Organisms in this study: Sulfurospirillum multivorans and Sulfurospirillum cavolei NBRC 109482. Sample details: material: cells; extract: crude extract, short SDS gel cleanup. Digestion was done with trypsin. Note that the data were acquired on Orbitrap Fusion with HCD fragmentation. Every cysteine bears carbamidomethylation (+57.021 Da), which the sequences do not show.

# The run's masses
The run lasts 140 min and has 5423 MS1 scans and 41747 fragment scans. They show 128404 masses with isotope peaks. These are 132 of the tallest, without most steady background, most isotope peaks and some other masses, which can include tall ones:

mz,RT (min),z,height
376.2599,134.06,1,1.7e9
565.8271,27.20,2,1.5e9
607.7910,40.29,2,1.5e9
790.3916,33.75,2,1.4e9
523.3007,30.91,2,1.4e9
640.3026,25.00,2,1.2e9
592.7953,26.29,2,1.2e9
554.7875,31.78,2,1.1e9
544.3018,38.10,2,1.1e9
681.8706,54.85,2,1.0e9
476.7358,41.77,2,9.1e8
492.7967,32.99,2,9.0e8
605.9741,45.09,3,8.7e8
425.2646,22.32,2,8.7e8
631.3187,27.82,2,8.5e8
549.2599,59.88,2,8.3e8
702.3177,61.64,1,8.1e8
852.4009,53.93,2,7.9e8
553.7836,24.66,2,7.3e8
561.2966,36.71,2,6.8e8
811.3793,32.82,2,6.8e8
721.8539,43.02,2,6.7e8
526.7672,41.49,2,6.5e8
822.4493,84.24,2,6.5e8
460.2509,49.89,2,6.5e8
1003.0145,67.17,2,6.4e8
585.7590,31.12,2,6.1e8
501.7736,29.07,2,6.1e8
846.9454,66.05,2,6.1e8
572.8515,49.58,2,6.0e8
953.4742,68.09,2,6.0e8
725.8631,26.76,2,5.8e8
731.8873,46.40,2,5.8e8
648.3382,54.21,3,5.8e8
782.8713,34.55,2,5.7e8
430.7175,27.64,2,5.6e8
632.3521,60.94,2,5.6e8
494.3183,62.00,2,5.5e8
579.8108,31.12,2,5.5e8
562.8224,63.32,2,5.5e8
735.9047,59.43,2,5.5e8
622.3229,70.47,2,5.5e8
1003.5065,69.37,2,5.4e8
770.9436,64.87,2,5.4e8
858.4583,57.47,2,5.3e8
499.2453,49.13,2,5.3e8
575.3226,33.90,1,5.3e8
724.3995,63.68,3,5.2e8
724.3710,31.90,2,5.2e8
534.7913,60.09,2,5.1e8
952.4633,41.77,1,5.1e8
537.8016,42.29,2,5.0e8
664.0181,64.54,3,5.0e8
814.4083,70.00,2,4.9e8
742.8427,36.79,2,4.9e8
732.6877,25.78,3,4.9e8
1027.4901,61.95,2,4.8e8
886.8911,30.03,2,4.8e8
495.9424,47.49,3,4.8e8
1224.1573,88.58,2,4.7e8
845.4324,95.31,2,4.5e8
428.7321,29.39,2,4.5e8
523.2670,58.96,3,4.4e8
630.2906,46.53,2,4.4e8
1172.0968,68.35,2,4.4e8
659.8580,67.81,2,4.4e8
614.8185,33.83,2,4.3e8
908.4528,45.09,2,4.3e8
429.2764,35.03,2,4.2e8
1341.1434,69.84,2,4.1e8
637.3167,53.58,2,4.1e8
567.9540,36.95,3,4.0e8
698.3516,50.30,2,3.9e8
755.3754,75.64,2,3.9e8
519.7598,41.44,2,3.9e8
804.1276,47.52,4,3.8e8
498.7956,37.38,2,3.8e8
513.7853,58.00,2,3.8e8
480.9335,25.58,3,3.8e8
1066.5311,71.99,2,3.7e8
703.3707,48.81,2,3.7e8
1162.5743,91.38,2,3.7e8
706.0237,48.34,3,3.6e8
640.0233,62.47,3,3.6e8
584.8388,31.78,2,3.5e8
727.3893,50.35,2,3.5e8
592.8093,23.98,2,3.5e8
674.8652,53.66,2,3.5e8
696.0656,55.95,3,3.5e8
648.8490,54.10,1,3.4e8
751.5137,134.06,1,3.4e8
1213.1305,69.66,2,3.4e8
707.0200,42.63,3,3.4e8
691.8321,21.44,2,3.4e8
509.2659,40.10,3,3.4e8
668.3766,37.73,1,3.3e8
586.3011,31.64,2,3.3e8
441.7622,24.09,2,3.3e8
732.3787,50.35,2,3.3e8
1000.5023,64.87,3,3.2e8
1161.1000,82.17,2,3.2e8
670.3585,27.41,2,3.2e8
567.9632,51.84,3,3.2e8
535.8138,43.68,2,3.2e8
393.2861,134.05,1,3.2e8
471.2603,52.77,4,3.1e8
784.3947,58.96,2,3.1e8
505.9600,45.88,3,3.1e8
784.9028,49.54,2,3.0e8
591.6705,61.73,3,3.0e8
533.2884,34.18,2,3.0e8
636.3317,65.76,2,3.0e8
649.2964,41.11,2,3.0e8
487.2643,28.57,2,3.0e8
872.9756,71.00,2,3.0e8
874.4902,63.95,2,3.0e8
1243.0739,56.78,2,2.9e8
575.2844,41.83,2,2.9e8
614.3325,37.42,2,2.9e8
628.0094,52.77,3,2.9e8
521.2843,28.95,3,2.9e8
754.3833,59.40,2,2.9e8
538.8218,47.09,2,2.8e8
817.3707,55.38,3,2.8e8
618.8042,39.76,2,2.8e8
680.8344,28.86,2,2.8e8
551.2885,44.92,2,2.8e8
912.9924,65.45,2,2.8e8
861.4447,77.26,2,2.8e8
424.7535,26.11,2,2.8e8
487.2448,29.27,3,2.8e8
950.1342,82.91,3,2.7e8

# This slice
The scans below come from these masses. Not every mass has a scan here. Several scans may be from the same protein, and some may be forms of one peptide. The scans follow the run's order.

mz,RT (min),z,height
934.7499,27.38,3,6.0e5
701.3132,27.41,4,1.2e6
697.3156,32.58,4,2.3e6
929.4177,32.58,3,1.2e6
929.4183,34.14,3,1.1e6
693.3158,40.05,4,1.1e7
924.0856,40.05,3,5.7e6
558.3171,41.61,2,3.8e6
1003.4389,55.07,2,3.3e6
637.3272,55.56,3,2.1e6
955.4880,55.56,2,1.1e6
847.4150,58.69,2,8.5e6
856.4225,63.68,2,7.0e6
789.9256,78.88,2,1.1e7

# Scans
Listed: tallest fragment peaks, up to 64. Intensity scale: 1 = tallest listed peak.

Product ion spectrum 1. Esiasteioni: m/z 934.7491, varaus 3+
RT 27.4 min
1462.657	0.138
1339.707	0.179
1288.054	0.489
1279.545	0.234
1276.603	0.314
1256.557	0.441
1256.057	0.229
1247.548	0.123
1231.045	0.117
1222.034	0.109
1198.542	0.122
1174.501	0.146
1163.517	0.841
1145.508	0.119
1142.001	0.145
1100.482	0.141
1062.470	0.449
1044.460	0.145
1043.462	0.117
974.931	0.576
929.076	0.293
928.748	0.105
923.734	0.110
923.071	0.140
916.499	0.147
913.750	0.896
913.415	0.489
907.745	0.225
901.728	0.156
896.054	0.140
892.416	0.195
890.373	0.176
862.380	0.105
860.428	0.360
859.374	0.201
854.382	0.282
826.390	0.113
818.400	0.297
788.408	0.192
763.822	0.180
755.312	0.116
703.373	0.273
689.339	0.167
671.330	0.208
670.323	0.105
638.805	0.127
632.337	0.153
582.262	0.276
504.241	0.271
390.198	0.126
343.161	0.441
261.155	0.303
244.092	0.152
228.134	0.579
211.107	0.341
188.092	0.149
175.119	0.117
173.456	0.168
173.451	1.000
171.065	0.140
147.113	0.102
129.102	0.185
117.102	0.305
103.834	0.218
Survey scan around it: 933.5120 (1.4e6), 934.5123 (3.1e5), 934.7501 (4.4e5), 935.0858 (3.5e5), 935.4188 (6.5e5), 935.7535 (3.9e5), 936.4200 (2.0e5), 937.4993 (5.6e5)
Proposed sequence: VQDLM(+15.99)NHPQNM(+15.99)GELTEDDAKNEGGK
Certainty: confident, 99%
Alternative assignments: none found
Interpreted peaks:
* 129.102 = y1-H2O
* 147.113 = y1
* 211.107 = b2-NH3
* 228.134 = b2
* 244.092 = int QD
* 261.155 = y3
* 343.161 = b3
* 390.198 = y4
* 504.241 = y5
* 582.262 = y11 2+
* 632.337 = y6
* 638.805 = y12 2+
* 703.373 = y7
* 755.312 = b13-NH3 2+
* 763.822 = b13 2+
* 818.400 = y8
* 826.390 = a7
* 854.382 = b7
* 862.380 = y16 2+
* 901.728 = y24 3+
* 913.415 = precursor-CH4SO 3+
* 913.750 = precursor-CH4SO 3+ isotope
* 928.748 = precursor-H2O 3+
* 929.076 = precursor-NH3 3+
* 974.931 = y18 2+
* 1043.462 = y19 2+
* 1044.460 = y10-H2O
* 1062.470 = y10
* 1100.482 = y20 2+
* 1145.508 = y11-H2O
* 1163.517 = y11
* 1222.034 = y22-NH3 2+
* 1256.057 = y23-CH4SO 2+
* 1256.557 = y23-CH4SO 2+ isotope
* 1276.603 = y12
* 1279.545 = y23-NH3 2+
* 1288.054 = y23 2+
* 1462.657 = y14

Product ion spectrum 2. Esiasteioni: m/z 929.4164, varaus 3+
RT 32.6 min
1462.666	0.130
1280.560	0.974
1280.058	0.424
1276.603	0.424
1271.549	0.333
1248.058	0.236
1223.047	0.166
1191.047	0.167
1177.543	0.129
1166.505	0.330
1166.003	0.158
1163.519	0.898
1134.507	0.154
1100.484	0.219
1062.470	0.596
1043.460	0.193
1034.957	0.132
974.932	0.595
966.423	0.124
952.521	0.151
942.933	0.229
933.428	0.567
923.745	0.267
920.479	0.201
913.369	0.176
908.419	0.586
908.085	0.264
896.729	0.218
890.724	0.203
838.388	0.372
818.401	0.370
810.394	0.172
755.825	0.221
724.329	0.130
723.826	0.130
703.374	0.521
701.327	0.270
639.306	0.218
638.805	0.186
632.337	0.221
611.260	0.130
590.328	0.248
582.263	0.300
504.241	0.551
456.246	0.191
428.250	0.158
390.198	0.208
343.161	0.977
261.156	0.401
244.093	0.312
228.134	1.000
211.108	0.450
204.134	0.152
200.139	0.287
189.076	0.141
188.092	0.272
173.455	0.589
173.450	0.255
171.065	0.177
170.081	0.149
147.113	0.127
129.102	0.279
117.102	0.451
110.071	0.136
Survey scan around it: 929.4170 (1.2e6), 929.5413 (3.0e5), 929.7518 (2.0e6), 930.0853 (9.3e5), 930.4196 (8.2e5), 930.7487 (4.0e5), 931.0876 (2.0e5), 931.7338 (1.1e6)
Relative to scan 1, this peptide measures about 16.00 Da lighter. Shared peaks include that scan's y11, y11 2+, y12, y12 2+, y14, y18 2+, y19 2+ and y20 2+. Shifted by that mass, divided by the ion's charge: that scan's b7 to 838.388, b13 2+ to 755.825, y23 2+ to 1280.058.
Proposed sequence: VQDLMNHPQNM(+15.99)GELTEDDAKNEGGK
Certainty: confident, 99%
Alternative assignments: none found
Interpreted peaks:
* 110.071 = imm(H)
* 129.102 = y1-H2O
* 147.113 = y1
* 200.139 = a2
* 204.134 = y2
* 211.108 = b2-NH3
* 228.134 = b2
* 244.093 = int QD
* 261.156 = y3
* 343.161 = b3
* 390.198 = y4
* 428.250 = a4
* 456.246 = b4
* 504.241 = y5
* 582.263 = y11 2+
* 632.337 = y6
* 638.805 = y12 2+
* 639.306 = y12 2+ isotope
* 701.327 = b6
* 703.374 = y7
* 755.825 = b13 2+
* 810.394 = a7
* 818.401 = y8
* 838.388 = b7
* 908.085 = precursor-CH4SO 3+
* 908.419 = precursor-CH4SO 3+ isotope
* 923.745 = precursor-NH3 3+
* 933.428 = y9
* 942.933 = y18-CH4SO 2+
* 966.423 = y18-NH3 2+
* 974.932 = y18 2+
* 1034.957 = y19-NH3 2+
* 1043.460 = y19 2+
* 1062.470 = y10
* 1100.484 = y20 2+
* 1163.519 = y11
* 1166.003 = y21 2+
* 1166.505 = y21 2+ isotope
* 1177.543 = b10
* 1248.058 = y23-CH4SO 2+
* 1271.549 = y23-NH3 2+
* 1276.603 = y12
* 1280.058 = y23 2+
* 1280.560 = y23 2+ isotope
* 1462.666 = y14

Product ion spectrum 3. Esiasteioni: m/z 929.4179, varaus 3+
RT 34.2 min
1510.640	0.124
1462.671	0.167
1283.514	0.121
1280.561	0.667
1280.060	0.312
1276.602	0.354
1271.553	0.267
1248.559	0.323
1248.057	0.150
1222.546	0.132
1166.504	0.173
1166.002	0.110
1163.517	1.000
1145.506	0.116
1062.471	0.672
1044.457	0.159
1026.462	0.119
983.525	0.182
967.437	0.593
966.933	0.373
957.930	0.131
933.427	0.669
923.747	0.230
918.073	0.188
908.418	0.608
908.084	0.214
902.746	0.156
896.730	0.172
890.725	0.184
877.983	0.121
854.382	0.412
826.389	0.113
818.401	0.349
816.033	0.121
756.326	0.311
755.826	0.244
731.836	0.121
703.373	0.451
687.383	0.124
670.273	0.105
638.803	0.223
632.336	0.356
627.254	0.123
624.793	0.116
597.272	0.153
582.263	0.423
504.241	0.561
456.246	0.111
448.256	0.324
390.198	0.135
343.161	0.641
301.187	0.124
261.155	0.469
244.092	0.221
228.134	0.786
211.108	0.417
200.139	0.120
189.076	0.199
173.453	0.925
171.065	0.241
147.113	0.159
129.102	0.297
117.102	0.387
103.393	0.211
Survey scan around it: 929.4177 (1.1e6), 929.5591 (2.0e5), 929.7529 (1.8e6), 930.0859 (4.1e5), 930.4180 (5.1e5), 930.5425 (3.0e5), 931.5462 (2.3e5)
The same precursor as scan 2, but 2 min later. A modification may sit on another residue here, which would move the fragments between the two sites. The peaks in common include scan 2's y10, y11, y11 2+, y12, y12 2+, y14, y21 2+ and y23 2+.
Proposed sequence: VQDLM(+15.99)NHPQNMGELTEDDAKNEGGK
Certainty: confident, 99%
Alternative assignments: none found
Interpreted peaks:
* 129.102 = y1-H2O
* 147.113 = y1
* 200.139 = a2
* 211.108 = b2-NH3
* 228.134 = b2
* 244.092 = int QD
* 261.155 = y3
* 343.161 = b3
* 390.198 = y4
* 456.246 = b4
* 504.241 = y5
* 582.263 = y11 2+
* 597.272 = b10 2+
* 632.336 = y6
* 638.803 = y12 2+
* 703.373 = y7
* 731.836 = y14 2+
* 755.826 = b13 2+
* 756.326 = b13 2+ isotope
* 818.401 = y8
* 826.389 = a7
* 854.382 = b7
* 908.084 = precursor-CH4SO 3+
* 908.418 = precursor-CH4SO 3+ isotope
* 923.747 = precursor-NH3 3+
* 933.427 = y9
* 957.930 = y18-H2O 2+
* 966.933 = y18 2+
* 967.437 = y18 2+ isotope
* 1026.462 = y19-H2O 2+
* 1044.457 = y10-H2O
* 1062.471 = y10
* 1145.506 = y11-H2O
* 1163.517 = y11
* 1166.002 = y21 2+
* 1166.504 = y21 2+ isotope
* 1222.546 = y22 2+
* 1248.057 = y23-CH4SO 2+
* 1248.559 = y23-CH4SO 2+ isotope
* 1271.553 = y23-NH3 2+
* 1276.602 = y12
* 1280.060 = y23 2+
* 1280.561 = y23 2+ isotope
* 1462.671 = y14
* 1510.640 = b13

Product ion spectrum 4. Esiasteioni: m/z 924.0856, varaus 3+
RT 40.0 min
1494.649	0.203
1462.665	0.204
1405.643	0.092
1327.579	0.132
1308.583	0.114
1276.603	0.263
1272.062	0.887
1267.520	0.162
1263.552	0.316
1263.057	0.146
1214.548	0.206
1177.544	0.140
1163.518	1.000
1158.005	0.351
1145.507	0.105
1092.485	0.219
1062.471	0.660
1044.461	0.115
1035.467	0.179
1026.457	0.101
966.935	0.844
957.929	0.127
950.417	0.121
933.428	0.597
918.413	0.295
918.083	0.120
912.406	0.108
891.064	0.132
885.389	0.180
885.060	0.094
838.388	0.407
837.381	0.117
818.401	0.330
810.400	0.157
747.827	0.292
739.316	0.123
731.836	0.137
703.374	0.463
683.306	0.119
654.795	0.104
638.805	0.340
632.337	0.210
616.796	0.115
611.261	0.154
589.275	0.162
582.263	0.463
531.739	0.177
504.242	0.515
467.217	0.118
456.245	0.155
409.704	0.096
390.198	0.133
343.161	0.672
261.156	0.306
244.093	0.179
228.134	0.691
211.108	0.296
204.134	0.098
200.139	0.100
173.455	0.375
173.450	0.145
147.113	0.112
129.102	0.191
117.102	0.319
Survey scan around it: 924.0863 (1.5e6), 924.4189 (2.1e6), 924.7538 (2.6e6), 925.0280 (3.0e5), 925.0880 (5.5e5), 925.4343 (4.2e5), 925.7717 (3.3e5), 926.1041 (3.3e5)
Relative to scan 2, the neutral mass is about 15.99 Da lighter. Recurring here: scan 2's y8, y9, y10, y11, y11 2+, y12, y12 2+ and y14. Shifted by that mass, divided by the ion's charge: that scan's b13 2+ to 747.827, y18 2+ to 966.935, y19 2+ to 1035.467, y20 2+ to 1092.485, y21 2+ to 1158.005.
Proposed sequence: VQDLMNHPQNMGELTEDDAKNEGGK
Certainty: confident, 99%
Alternative assignments: none found
Interpreted peaks:
* 129.102 = y1-H2O
* 147.113 = y1
* 200.139 = a2
* 204.134 = y2
* 211.108 = b2-NH3
* 228.134 = b2
* 244.093 = int QD
* 261.156 = y3
* 343.161 = b3
* 390.198 = y4
* 409.704 = y8 2+
* 456.245 = b4
* 467.217 = y9 2+
* 504.242 = y5
* 531.739 = y10 2+
* 582.263 = y11 2+
* 589.275 = b10 2+
* 632.337 = y6
* 638.805 = y12 2+
* 654.795 = b11 2+
* 683.306 = b12 2+
* 703.374 = y7
* 731.836 = y14 2+
* 739.316 = b13-NH3 2+
* 747.827 = b13 2+
* 818.401 = y8
* 838.388 = b7
* 891.064 = y24 3+
* 918.083 = precursor-H2O 3+
* 918.413 = y17 2+
* 933.428 = y9
* 957.929 = y18-H2O 2+
* 966.935 = y18 2+
* 1026.457 = y19-H2O 2+
* 1035.467 = y19 2+
* 1044.461 = y10-H2O
* 1062.471 = y10
* 1092.485 = y20 2+
* 1145.507 = y11-H2O
* 1158.005 = y21 2+
* 1163.518 = y11
* 1177.544 = b10
* 1214.548 = y22 2+
* 1263.057 = y23-H2O 2+
* 1263.552 = y23-NH3 2+
* 1272.062 = y23 2+
* 1276.603 = y12
* 1308.583 = b11
* 1327.579 = y24-NH3 2+
* 1405.643 = y13
* 1462.665 = y14
* 1494.649 = b13

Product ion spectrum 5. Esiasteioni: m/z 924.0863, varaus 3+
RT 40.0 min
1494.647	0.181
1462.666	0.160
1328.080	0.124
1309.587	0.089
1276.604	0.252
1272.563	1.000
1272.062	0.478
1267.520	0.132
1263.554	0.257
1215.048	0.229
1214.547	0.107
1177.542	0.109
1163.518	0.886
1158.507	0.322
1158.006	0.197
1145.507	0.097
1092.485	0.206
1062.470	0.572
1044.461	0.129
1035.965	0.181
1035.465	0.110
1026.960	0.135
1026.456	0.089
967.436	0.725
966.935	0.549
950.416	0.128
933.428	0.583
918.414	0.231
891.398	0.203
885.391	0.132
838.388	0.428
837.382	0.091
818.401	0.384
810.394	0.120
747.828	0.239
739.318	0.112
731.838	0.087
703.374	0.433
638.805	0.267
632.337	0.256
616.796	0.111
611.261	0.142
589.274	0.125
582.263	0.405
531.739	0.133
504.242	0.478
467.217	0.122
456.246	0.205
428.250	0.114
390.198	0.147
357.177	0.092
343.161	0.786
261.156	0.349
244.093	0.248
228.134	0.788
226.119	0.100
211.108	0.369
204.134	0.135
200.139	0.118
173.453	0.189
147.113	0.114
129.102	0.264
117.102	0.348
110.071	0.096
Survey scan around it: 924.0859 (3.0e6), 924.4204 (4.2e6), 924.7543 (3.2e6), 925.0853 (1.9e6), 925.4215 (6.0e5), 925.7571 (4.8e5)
The same precursor as scan 4 and at about the same time. Shared peaks include that scan's y14 2+, y17 2+, y18 2+, y19 2+, y20 2+, y21 2+, y22 2+ and y23 2+.
Proposed sequence: VQDLMNHPQNMGELTEDDAKNEGGK
Certainty: confident, 99%
Alternative assignments: none found
Interpreted peaks:
* 110.071 = imm(H)
* 129.102 = y1-H2O
* 147.113 = y1
* 200.139 = a2
* 204.134 = y2
* 211.108 = b2-NH3
* 226.119 = int PQ
* 228.134 = b2
* 244.093 = int QD
* 261.156 = y3
* 343.161 = b3
* 357.177 = int QDL
* 390.198 = y4
* 428.250 = a4
* 456.246 = b4
* 467.217 = y9 2+
* 504.242 = y5
* 531.739 = y10 2+
* 582.263 = y11 2+
* 589.274 = b10 2+
* 632.337 = y6
* 638.805 = y12 2+
* 703.374 = y7
* 731.838 = y14 2+
* 739.318 = b13-NH3 2+
* 747.828 = b13 2+
* 810.394 = a7
* 818.401 = y8
* 838.388 = b7
* 918.414 = y17 2+
* 933.428 = y9
* 966.935 = y18 2+
* 967.436 = y18 2+ isotope
* 1026.456 = y19-H2O 2+
* 1026.960 = y19-NH3 2+
* 1035.465 = y19 2+
* 1035.965 = y19 2+ isotope
* 1044.461 = y10-H2O
* 1062.470 = y10
* 1092.485 = y20 2+
* 1145.507 = y11-H2O
* 1158.006 = y21 2+
* 1158.507 = y21 2+ isotope
* 1163.518 = y11
* 1177.542 = b10
* 1214.547 = y22 2+
* 1215.048 = y22 2+ isotope
* 1263.554 = y23-NH3 2+
* 1272.062 = y23 2+
* 1272.563 = y23 2+ isotope
* 1276.604 = y12
* 1462.666 = y14
* 1494.647 = b13

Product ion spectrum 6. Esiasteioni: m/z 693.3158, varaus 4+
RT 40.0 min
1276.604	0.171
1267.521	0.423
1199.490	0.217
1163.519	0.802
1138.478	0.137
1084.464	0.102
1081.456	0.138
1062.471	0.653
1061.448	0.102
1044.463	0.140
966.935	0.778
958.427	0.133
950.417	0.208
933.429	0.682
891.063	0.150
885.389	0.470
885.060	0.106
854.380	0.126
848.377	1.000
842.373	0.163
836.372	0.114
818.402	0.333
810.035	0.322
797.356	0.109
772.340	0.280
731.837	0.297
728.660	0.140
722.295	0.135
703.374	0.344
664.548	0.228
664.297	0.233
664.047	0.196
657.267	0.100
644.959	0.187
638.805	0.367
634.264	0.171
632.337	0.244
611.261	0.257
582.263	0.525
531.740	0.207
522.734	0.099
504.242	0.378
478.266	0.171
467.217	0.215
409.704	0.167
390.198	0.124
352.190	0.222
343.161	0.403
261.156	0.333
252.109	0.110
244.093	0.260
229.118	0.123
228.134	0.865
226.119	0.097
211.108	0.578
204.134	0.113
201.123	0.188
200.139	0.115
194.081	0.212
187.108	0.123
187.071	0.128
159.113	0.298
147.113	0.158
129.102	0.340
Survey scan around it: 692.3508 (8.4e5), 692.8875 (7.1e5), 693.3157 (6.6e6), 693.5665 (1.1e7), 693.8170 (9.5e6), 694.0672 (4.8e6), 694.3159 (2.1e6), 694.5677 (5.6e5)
Same neutral mass as scan 4, in a different charge state and at about the same time. Recurring here: scan 4's y10 2+, y11, y11 2+, y12, y12 2+, y14 2+, y18 2+ and y24 3+.
Proposed sequence: VQDLMNHPQNMGELTEDDAKNEGGK
Certainty: confident, 99%
Alternative assignments: none found
Interpreted peaks:
* 129.102 = y1-H2O
* 147.113 = y1
* 187.071 = int GE
* 187.108 = y2-NH3
* 200.139 = a2
* 201.123 = int DL-CO
* 204.134 = y2
* 211.108 = b2-NH3
* 226.119 = int PQ
* 228.134 = b2
* 229.118 = int DL
* 244.093 = int QD
* 252.109 = int NH
* 261.156 = y3
* 343.161 = b3
* 352.190 = y7 2+
* 390.198 = y4
* 409.704 = y8 2+
* 467.217 = y9 2+
* 504.242 = y5
* 522.734 = y10-H2O 2+
* 531.740 = y10 2+
* 582.263 = y11 2+
* 632.337 = y6
* 638.805 = y12 2+
* 644.959 = y18 3+
* 657.267 = int PQNMGE
* 703.374 = y7
* 728.660 = y20 3+
* 731.837 = y14 2+
* 772.340 = y21 3+
* 797.356 = y15 2+
* 810.035 = y22 3+
* 818.402 = y8
* 848.377 = y23 3+
* 854.380 = y16 2+
* 891.063 = y24 3+
* 933.429 = y9
* 958.427 = y18-NH3 2+
* 966.935 = y18 2+
* 1044.463 = y10-H2O
* 1061.448 = b19-NH3 2+
* 1062.471 = y10
* 1163.519 = y11
* 1276.604 = y12

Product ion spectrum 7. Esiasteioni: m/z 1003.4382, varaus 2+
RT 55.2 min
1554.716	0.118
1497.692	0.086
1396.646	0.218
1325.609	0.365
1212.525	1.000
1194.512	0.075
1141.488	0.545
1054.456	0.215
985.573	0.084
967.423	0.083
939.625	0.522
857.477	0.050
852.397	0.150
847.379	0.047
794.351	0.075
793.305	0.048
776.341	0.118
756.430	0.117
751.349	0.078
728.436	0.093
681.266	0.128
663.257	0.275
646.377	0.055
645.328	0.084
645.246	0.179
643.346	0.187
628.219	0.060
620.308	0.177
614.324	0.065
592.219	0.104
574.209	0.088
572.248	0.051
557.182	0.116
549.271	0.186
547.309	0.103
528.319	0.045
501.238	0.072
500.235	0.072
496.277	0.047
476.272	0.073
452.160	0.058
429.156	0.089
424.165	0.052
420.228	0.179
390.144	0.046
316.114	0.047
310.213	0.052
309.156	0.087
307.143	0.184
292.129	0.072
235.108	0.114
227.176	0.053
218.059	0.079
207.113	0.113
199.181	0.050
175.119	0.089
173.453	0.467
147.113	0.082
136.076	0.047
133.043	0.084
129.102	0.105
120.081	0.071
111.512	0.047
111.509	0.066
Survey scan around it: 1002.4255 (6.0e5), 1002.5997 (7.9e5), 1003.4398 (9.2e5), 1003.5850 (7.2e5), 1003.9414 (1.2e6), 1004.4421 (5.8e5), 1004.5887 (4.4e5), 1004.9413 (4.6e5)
Proposed sequence: SFGCGTAIASSDTMAELCK
Certainty: confident, 99%
Alternative assignments: none found
Interpreted peaks:
* 120.081 = imm(F)
* 129.102 = y1-H2O
* 133.043 = imm(C(cam))
* 147.113 = y1
* 207.113 = a2
* 218.059 = int GC
* 235.108 = b2
* 292.129 = b3
* 307.143 = y2
* 390.144 = int CGTA
* 420.228 = y3
* 424.165 = a4
* 452.160 = b4
* 549.271 = y4
* 592.219 = b6-H2O
* 620.308 = y5
* 663.257 = b7-H2O
* 681.266 = b7
* 751.349 = y6
* 776.341 = b8-H2O
* 794.351 = b8
* 847.379 = b9-H2O
* 852.397 = y7
* 967.423 = y8
* 1054.456 = y9
* 1141.488 = y10
* 1194.512 = y11-H2O
* 1212.525 = y11
* 1325.609 = y12
* 1396.646 = y13
* 1497.692 = y14
* 1554.716 = y15

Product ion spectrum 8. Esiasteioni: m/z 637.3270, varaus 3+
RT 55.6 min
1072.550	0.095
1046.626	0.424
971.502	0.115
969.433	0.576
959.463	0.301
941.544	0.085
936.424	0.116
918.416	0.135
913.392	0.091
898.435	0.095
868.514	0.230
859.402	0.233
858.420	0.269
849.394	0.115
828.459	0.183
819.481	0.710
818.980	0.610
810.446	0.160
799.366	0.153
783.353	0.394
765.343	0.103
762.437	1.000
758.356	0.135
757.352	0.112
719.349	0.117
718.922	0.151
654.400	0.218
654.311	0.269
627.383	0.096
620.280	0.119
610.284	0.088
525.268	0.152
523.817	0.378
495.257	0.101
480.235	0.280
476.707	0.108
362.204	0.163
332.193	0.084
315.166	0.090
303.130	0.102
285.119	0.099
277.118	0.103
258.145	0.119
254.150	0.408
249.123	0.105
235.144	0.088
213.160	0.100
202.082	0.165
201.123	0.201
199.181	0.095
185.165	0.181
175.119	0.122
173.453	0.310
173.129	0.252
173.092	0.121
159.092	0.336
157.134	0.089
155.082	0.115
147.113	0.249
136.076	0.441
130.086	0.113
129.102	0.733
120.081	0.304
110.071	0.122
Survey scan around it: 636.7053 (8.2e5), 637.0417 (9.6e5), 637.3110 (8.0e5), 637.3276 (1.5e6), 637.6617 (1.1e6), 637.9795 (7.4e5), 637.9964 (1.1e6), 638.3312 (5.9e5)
Proposed sequence: AKNSLIGGSIWEEYSQK
Certainty: confident, 99%
Alternative assignments: none found
Interpreted peaks:
* 129.102 = y1-H2O
* 130.086 = y1-NH3
* 136.076 = imm(Y)
* 147.113 = y1
* 159.092 = imm(W)
* 173.092 = y3-NH3 2+
* 258.145 = y2-NH3
* 315.166 = int NSL
* 362.204 = y3
* 476.707 = y7-NH3 2+
* 525.268 = y4
* 627.383 = b6
* 654.311 = y5
* 765.343 = y6-H2O
* 783.353 = y6
* 810.446 = b9-H2O
* 828.459 = b9
* 941.544 = b10
* 969.433 = y7
Probable second peptide in the scan: SNTIMQSAFFK, charge 2, m/z 637.31; its peaks: b2 202.082, b3 303.130, y7 858.420, y8 971.502, y9 1072.550

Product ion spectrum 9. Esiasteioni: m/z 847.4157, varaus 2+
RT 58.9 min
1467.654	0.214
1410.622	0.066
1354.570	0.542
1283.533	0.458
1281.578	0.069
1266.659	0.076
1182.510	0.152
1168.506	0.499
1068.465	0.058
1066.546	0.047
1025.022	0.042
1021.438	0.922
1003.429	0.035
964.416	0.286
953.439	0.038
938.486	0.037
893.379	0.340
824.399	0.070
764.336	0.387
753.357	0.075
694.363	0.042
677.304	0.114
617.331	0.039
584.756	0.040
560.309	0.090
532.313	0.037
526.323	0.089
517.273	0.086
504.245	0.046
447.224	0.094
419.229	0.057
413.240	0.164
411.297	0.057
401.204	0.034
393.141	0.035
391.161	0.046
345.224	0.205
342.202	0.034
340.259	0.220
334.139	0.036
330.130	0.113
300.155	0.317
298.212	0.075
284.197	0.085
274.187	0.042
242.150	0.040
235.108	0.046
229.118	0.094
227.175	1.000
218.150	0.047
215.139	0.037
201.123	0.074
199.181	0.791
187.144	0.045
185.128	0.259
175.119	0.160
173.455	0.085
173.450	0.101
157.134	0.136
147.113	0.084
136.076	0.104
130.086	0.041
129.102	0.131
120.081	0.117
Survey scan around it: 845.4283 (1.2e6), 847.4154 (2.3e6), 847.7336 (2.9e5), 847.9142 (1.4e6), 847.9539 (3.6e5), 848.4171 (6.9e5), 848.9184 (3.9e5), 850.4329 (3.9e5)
Proposed sequence: LIIADFGAESCGDAVR
Certainty: confident, 99%
Alternative assignments: none found
Interpreted peaks:
* 120.081 = imm(F)
* 157.134 = int IA-CO
* 175.119 = y1
* 185.128 = int IA
* 199.181 = a2
* 227.175 = b2
* 274.187 = y2
* 298.212 = int IIA
* 300.155 = int IAD
* 334.139 = int ADF
* 340.259 = b3
* 345.224 = y3
* 391.161 = int ADFG
* 411.297 = b4
* 413.240 = int IIAD
* 447.224 = int IADF
* 517.273 = y5
* 526.323 = b5
* 584.756 = y11 2+
* 677.304 = y6
* 764.336 = y7
* 893.379 = y8
* 964.416 = y9
* 1003.429 = y10-H2O
* 1021.438 = y10
* 1168.506 = y11
* 1283.533 = y12
* 1354.570 = y13
* 1467.654 = y14

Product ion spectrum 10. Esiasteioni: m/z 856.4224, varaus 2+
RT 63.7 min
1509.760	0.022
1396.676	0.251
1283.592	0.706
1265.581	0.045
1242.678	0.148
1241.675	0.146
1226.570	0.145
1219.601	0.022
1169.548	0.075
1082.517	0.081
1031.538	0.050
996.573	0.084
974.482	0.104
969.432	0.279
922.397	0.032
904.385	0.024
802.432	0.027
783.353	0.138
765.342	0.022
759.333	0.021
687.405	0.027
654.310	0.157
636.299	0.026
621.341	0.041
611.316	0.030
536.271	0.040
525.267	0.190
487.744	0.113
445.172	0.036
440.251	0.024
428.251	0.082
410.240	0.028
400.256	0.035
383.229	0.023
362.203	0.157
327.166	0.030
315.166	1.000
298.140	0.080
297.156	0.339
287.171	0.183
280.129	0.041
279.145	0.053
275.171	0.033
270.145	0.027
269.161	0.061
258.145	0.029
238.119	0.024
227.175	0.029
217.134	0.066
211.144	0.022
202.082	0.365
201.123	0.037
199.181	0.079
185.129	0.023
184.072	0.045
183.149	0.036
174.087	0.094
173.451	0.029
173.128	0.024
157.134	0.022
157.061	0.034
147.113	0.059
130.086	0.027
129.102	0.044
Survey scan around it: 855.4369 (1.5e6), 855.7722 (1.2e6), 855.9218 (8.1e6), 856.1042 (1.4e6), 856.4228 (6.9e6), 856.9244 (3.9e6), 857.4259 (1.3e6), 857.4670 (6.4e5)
Proposed sequence: NSLIGGSIWEEYSQK at M+1
Certainty: confident, 99%
Alternative assignments: none found
Interpreted peaks:
* 129.102 = y1-H2O
* 130.086 = y1-NH3
* 147.113 = y1
* 173.128 = int SL-CO
* 174.087 = a2
* 184.072 = b2-H2O
* 199.181 = int LI-CO
* 201.123 = int SL
* 202.082 = b2
* 227.175 = int LI
* 258.145 = y2-NH3
* 275.171 = y2
* 287.171 = a3
* 297.156 = b3-H2O
* 298.140 = b3-NH3
* 315.166 = b3
* 362.203 = y3
* 400.256 = a4
* 410.240 = b4-H2O
* 428.251 = b4
* 445.172 = int WEE
* 525.267 = y4
* 611.316 = b7-H2O
* 636.299 = y5-H2O
* 654.310 = y5
* 765.342 = y6-H2O
* 783.353 = y6
* 969.432 = y7
* 1082.517 = y8
* 1169.548 = y9
* 1226.570 = y10
* 1265.581 = y11-H2O
* 1283.592 = y11
* 1396.676 = y12
* 1509.760 = y13

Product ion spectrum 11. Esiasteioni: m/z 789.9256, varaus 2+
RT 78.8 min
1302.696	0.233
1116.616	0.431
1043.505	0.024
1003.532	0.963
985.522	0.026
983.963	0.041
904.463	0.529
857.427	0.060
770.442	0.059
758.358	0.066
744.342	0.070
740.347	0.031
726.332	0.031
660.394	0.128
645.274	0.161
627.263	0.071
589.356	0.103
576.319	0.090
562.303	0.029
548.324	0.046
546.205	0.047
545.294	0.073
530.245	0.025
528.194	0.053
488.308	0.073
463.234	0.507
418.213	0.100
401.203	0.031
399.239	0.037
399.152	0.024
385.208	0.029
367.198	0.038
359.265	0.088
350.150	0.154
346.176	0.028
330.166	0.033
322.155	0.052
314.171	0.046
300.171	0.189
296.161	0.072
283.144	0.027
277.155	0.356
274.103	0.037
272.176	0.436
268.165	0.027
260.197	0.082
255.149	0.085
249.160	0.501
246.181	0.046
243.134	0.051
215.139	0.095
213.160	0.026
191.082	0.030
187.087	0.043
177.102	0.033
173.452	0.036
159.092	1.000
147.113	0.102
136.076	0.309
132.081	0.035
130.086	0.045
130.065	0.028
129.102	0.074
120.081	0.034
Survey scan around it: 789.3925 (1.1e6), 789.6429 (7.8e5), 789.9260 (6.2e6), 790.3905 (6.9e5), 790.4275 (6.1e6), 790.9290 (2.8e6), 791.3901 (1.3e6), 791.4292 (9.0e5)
Proposed sequence: LYWIVDEATEVIK
Certainty: confident, 99%
Alternative assignments: none found
Interpreted peaks:
* 129.102 = y1-H2O
* 130.086 = y1-NH3
* 136.076 = imm(Y)
* 147.113 = y1
* 159.092 = imm(W)
* 213.160 = int IV
* 249.160 = a2
* 260.197 = y2
* 272.176 = int WI-CO
* 277.155 = b2
* 300.171 = int WI
* 322.155 = int YW-CO
* 330.166 = int TEV
* 350.150 = int YW
* 359.265 = y3
* 399.239 = int WIV
* 401.203 = int ATEV
* 463.234 = b3
* 488.308 = y4
* 548.324 = a4
* 562.303 = int YWIV
* 576.319 = b4
* 589.356 = y5
* 660.394 = y6
* 904.463 = y8
* 985.522 = y9-H2O
* 1003.532 = y9
* 1116.616 = y10
* 1302.696 = y11

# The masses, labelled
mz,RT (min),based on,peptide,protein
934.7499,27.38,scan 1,VQDLM(+15.99)NHPQNM(+15.99)GELTEDDAKNEGGK,Nitrogen fixation protein NifU (A0AA86E0P9)
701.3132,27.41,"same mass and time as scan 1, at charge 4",VQDLM(+15.99)NHPQNM(+15.99)GELTEDDAKNEGGK,Nitrogen fixation protein NifU (A0AA86E0P9)
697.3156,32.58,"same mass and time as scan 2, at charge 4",VQDLMNHPQNM(+15.99)GELTEDDAKNEGGK,Nitrogen fixation protein NifU (A0AA86E0P9)
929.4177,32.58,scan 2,VQDLMNHPQNM(+15.99)GELTEDDAKNEGGK,Nitrogen fixation protein NifU (A0AA86E0P9)
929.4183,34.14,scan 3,VQDLM(+15.99)NHPQNMGELTEDDAKNEGGK,Nitrogen fixation protein NifU (A0AA86E0P9)
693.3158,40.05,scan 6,VQDLMNHPQNMGELTEDDAKNEGGK,Nitrogen fixation protein NifU (A0AA86E0P9)
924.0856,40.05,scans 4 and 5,VQDLMNHPQNMGELTEDDAKNEGGK,Nitrogen fixation protein NifU (A0AA86E0P9)
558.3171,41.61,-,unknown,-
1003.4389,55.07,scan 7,SFGCGTAIASSDTMAELCK,Nitrogen fixation protein NifU (A0AA86E0P9)
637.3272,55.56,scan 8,AKNSLIGGSIWEEYSQK,Nitrogen fixation protein NifU (A0AA86E0P9)
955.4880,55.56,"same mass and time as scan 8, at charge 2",AKNSLIGGSIWEEYSQK,Nitrogen fixation protein NifU (A0AA86E0P9)
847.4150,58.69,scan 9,LIIADFGAESCGDAVR,Nitrogen fixation protein NifU (A0AA86E0P9)
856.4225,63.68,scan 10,NSLIGGSIWEEYSQK at M+1,Nitrogen fixation protein NifU (A0AA86E0P9)
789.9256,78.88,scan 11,LYWIVDEATEVIK,Nitrogen fixation protein NifU (A0AA86E0P9)

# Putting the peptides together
- Scans 1, 2, 3, 4, 5, 6, 7, 8, 9, 10 and 11: 6 peptides of Nitrogen fixation protein NifU (SMUL_2994, A0AA86E0P9). These scans cover residues 2-72 and 78-96 of its 329 residues.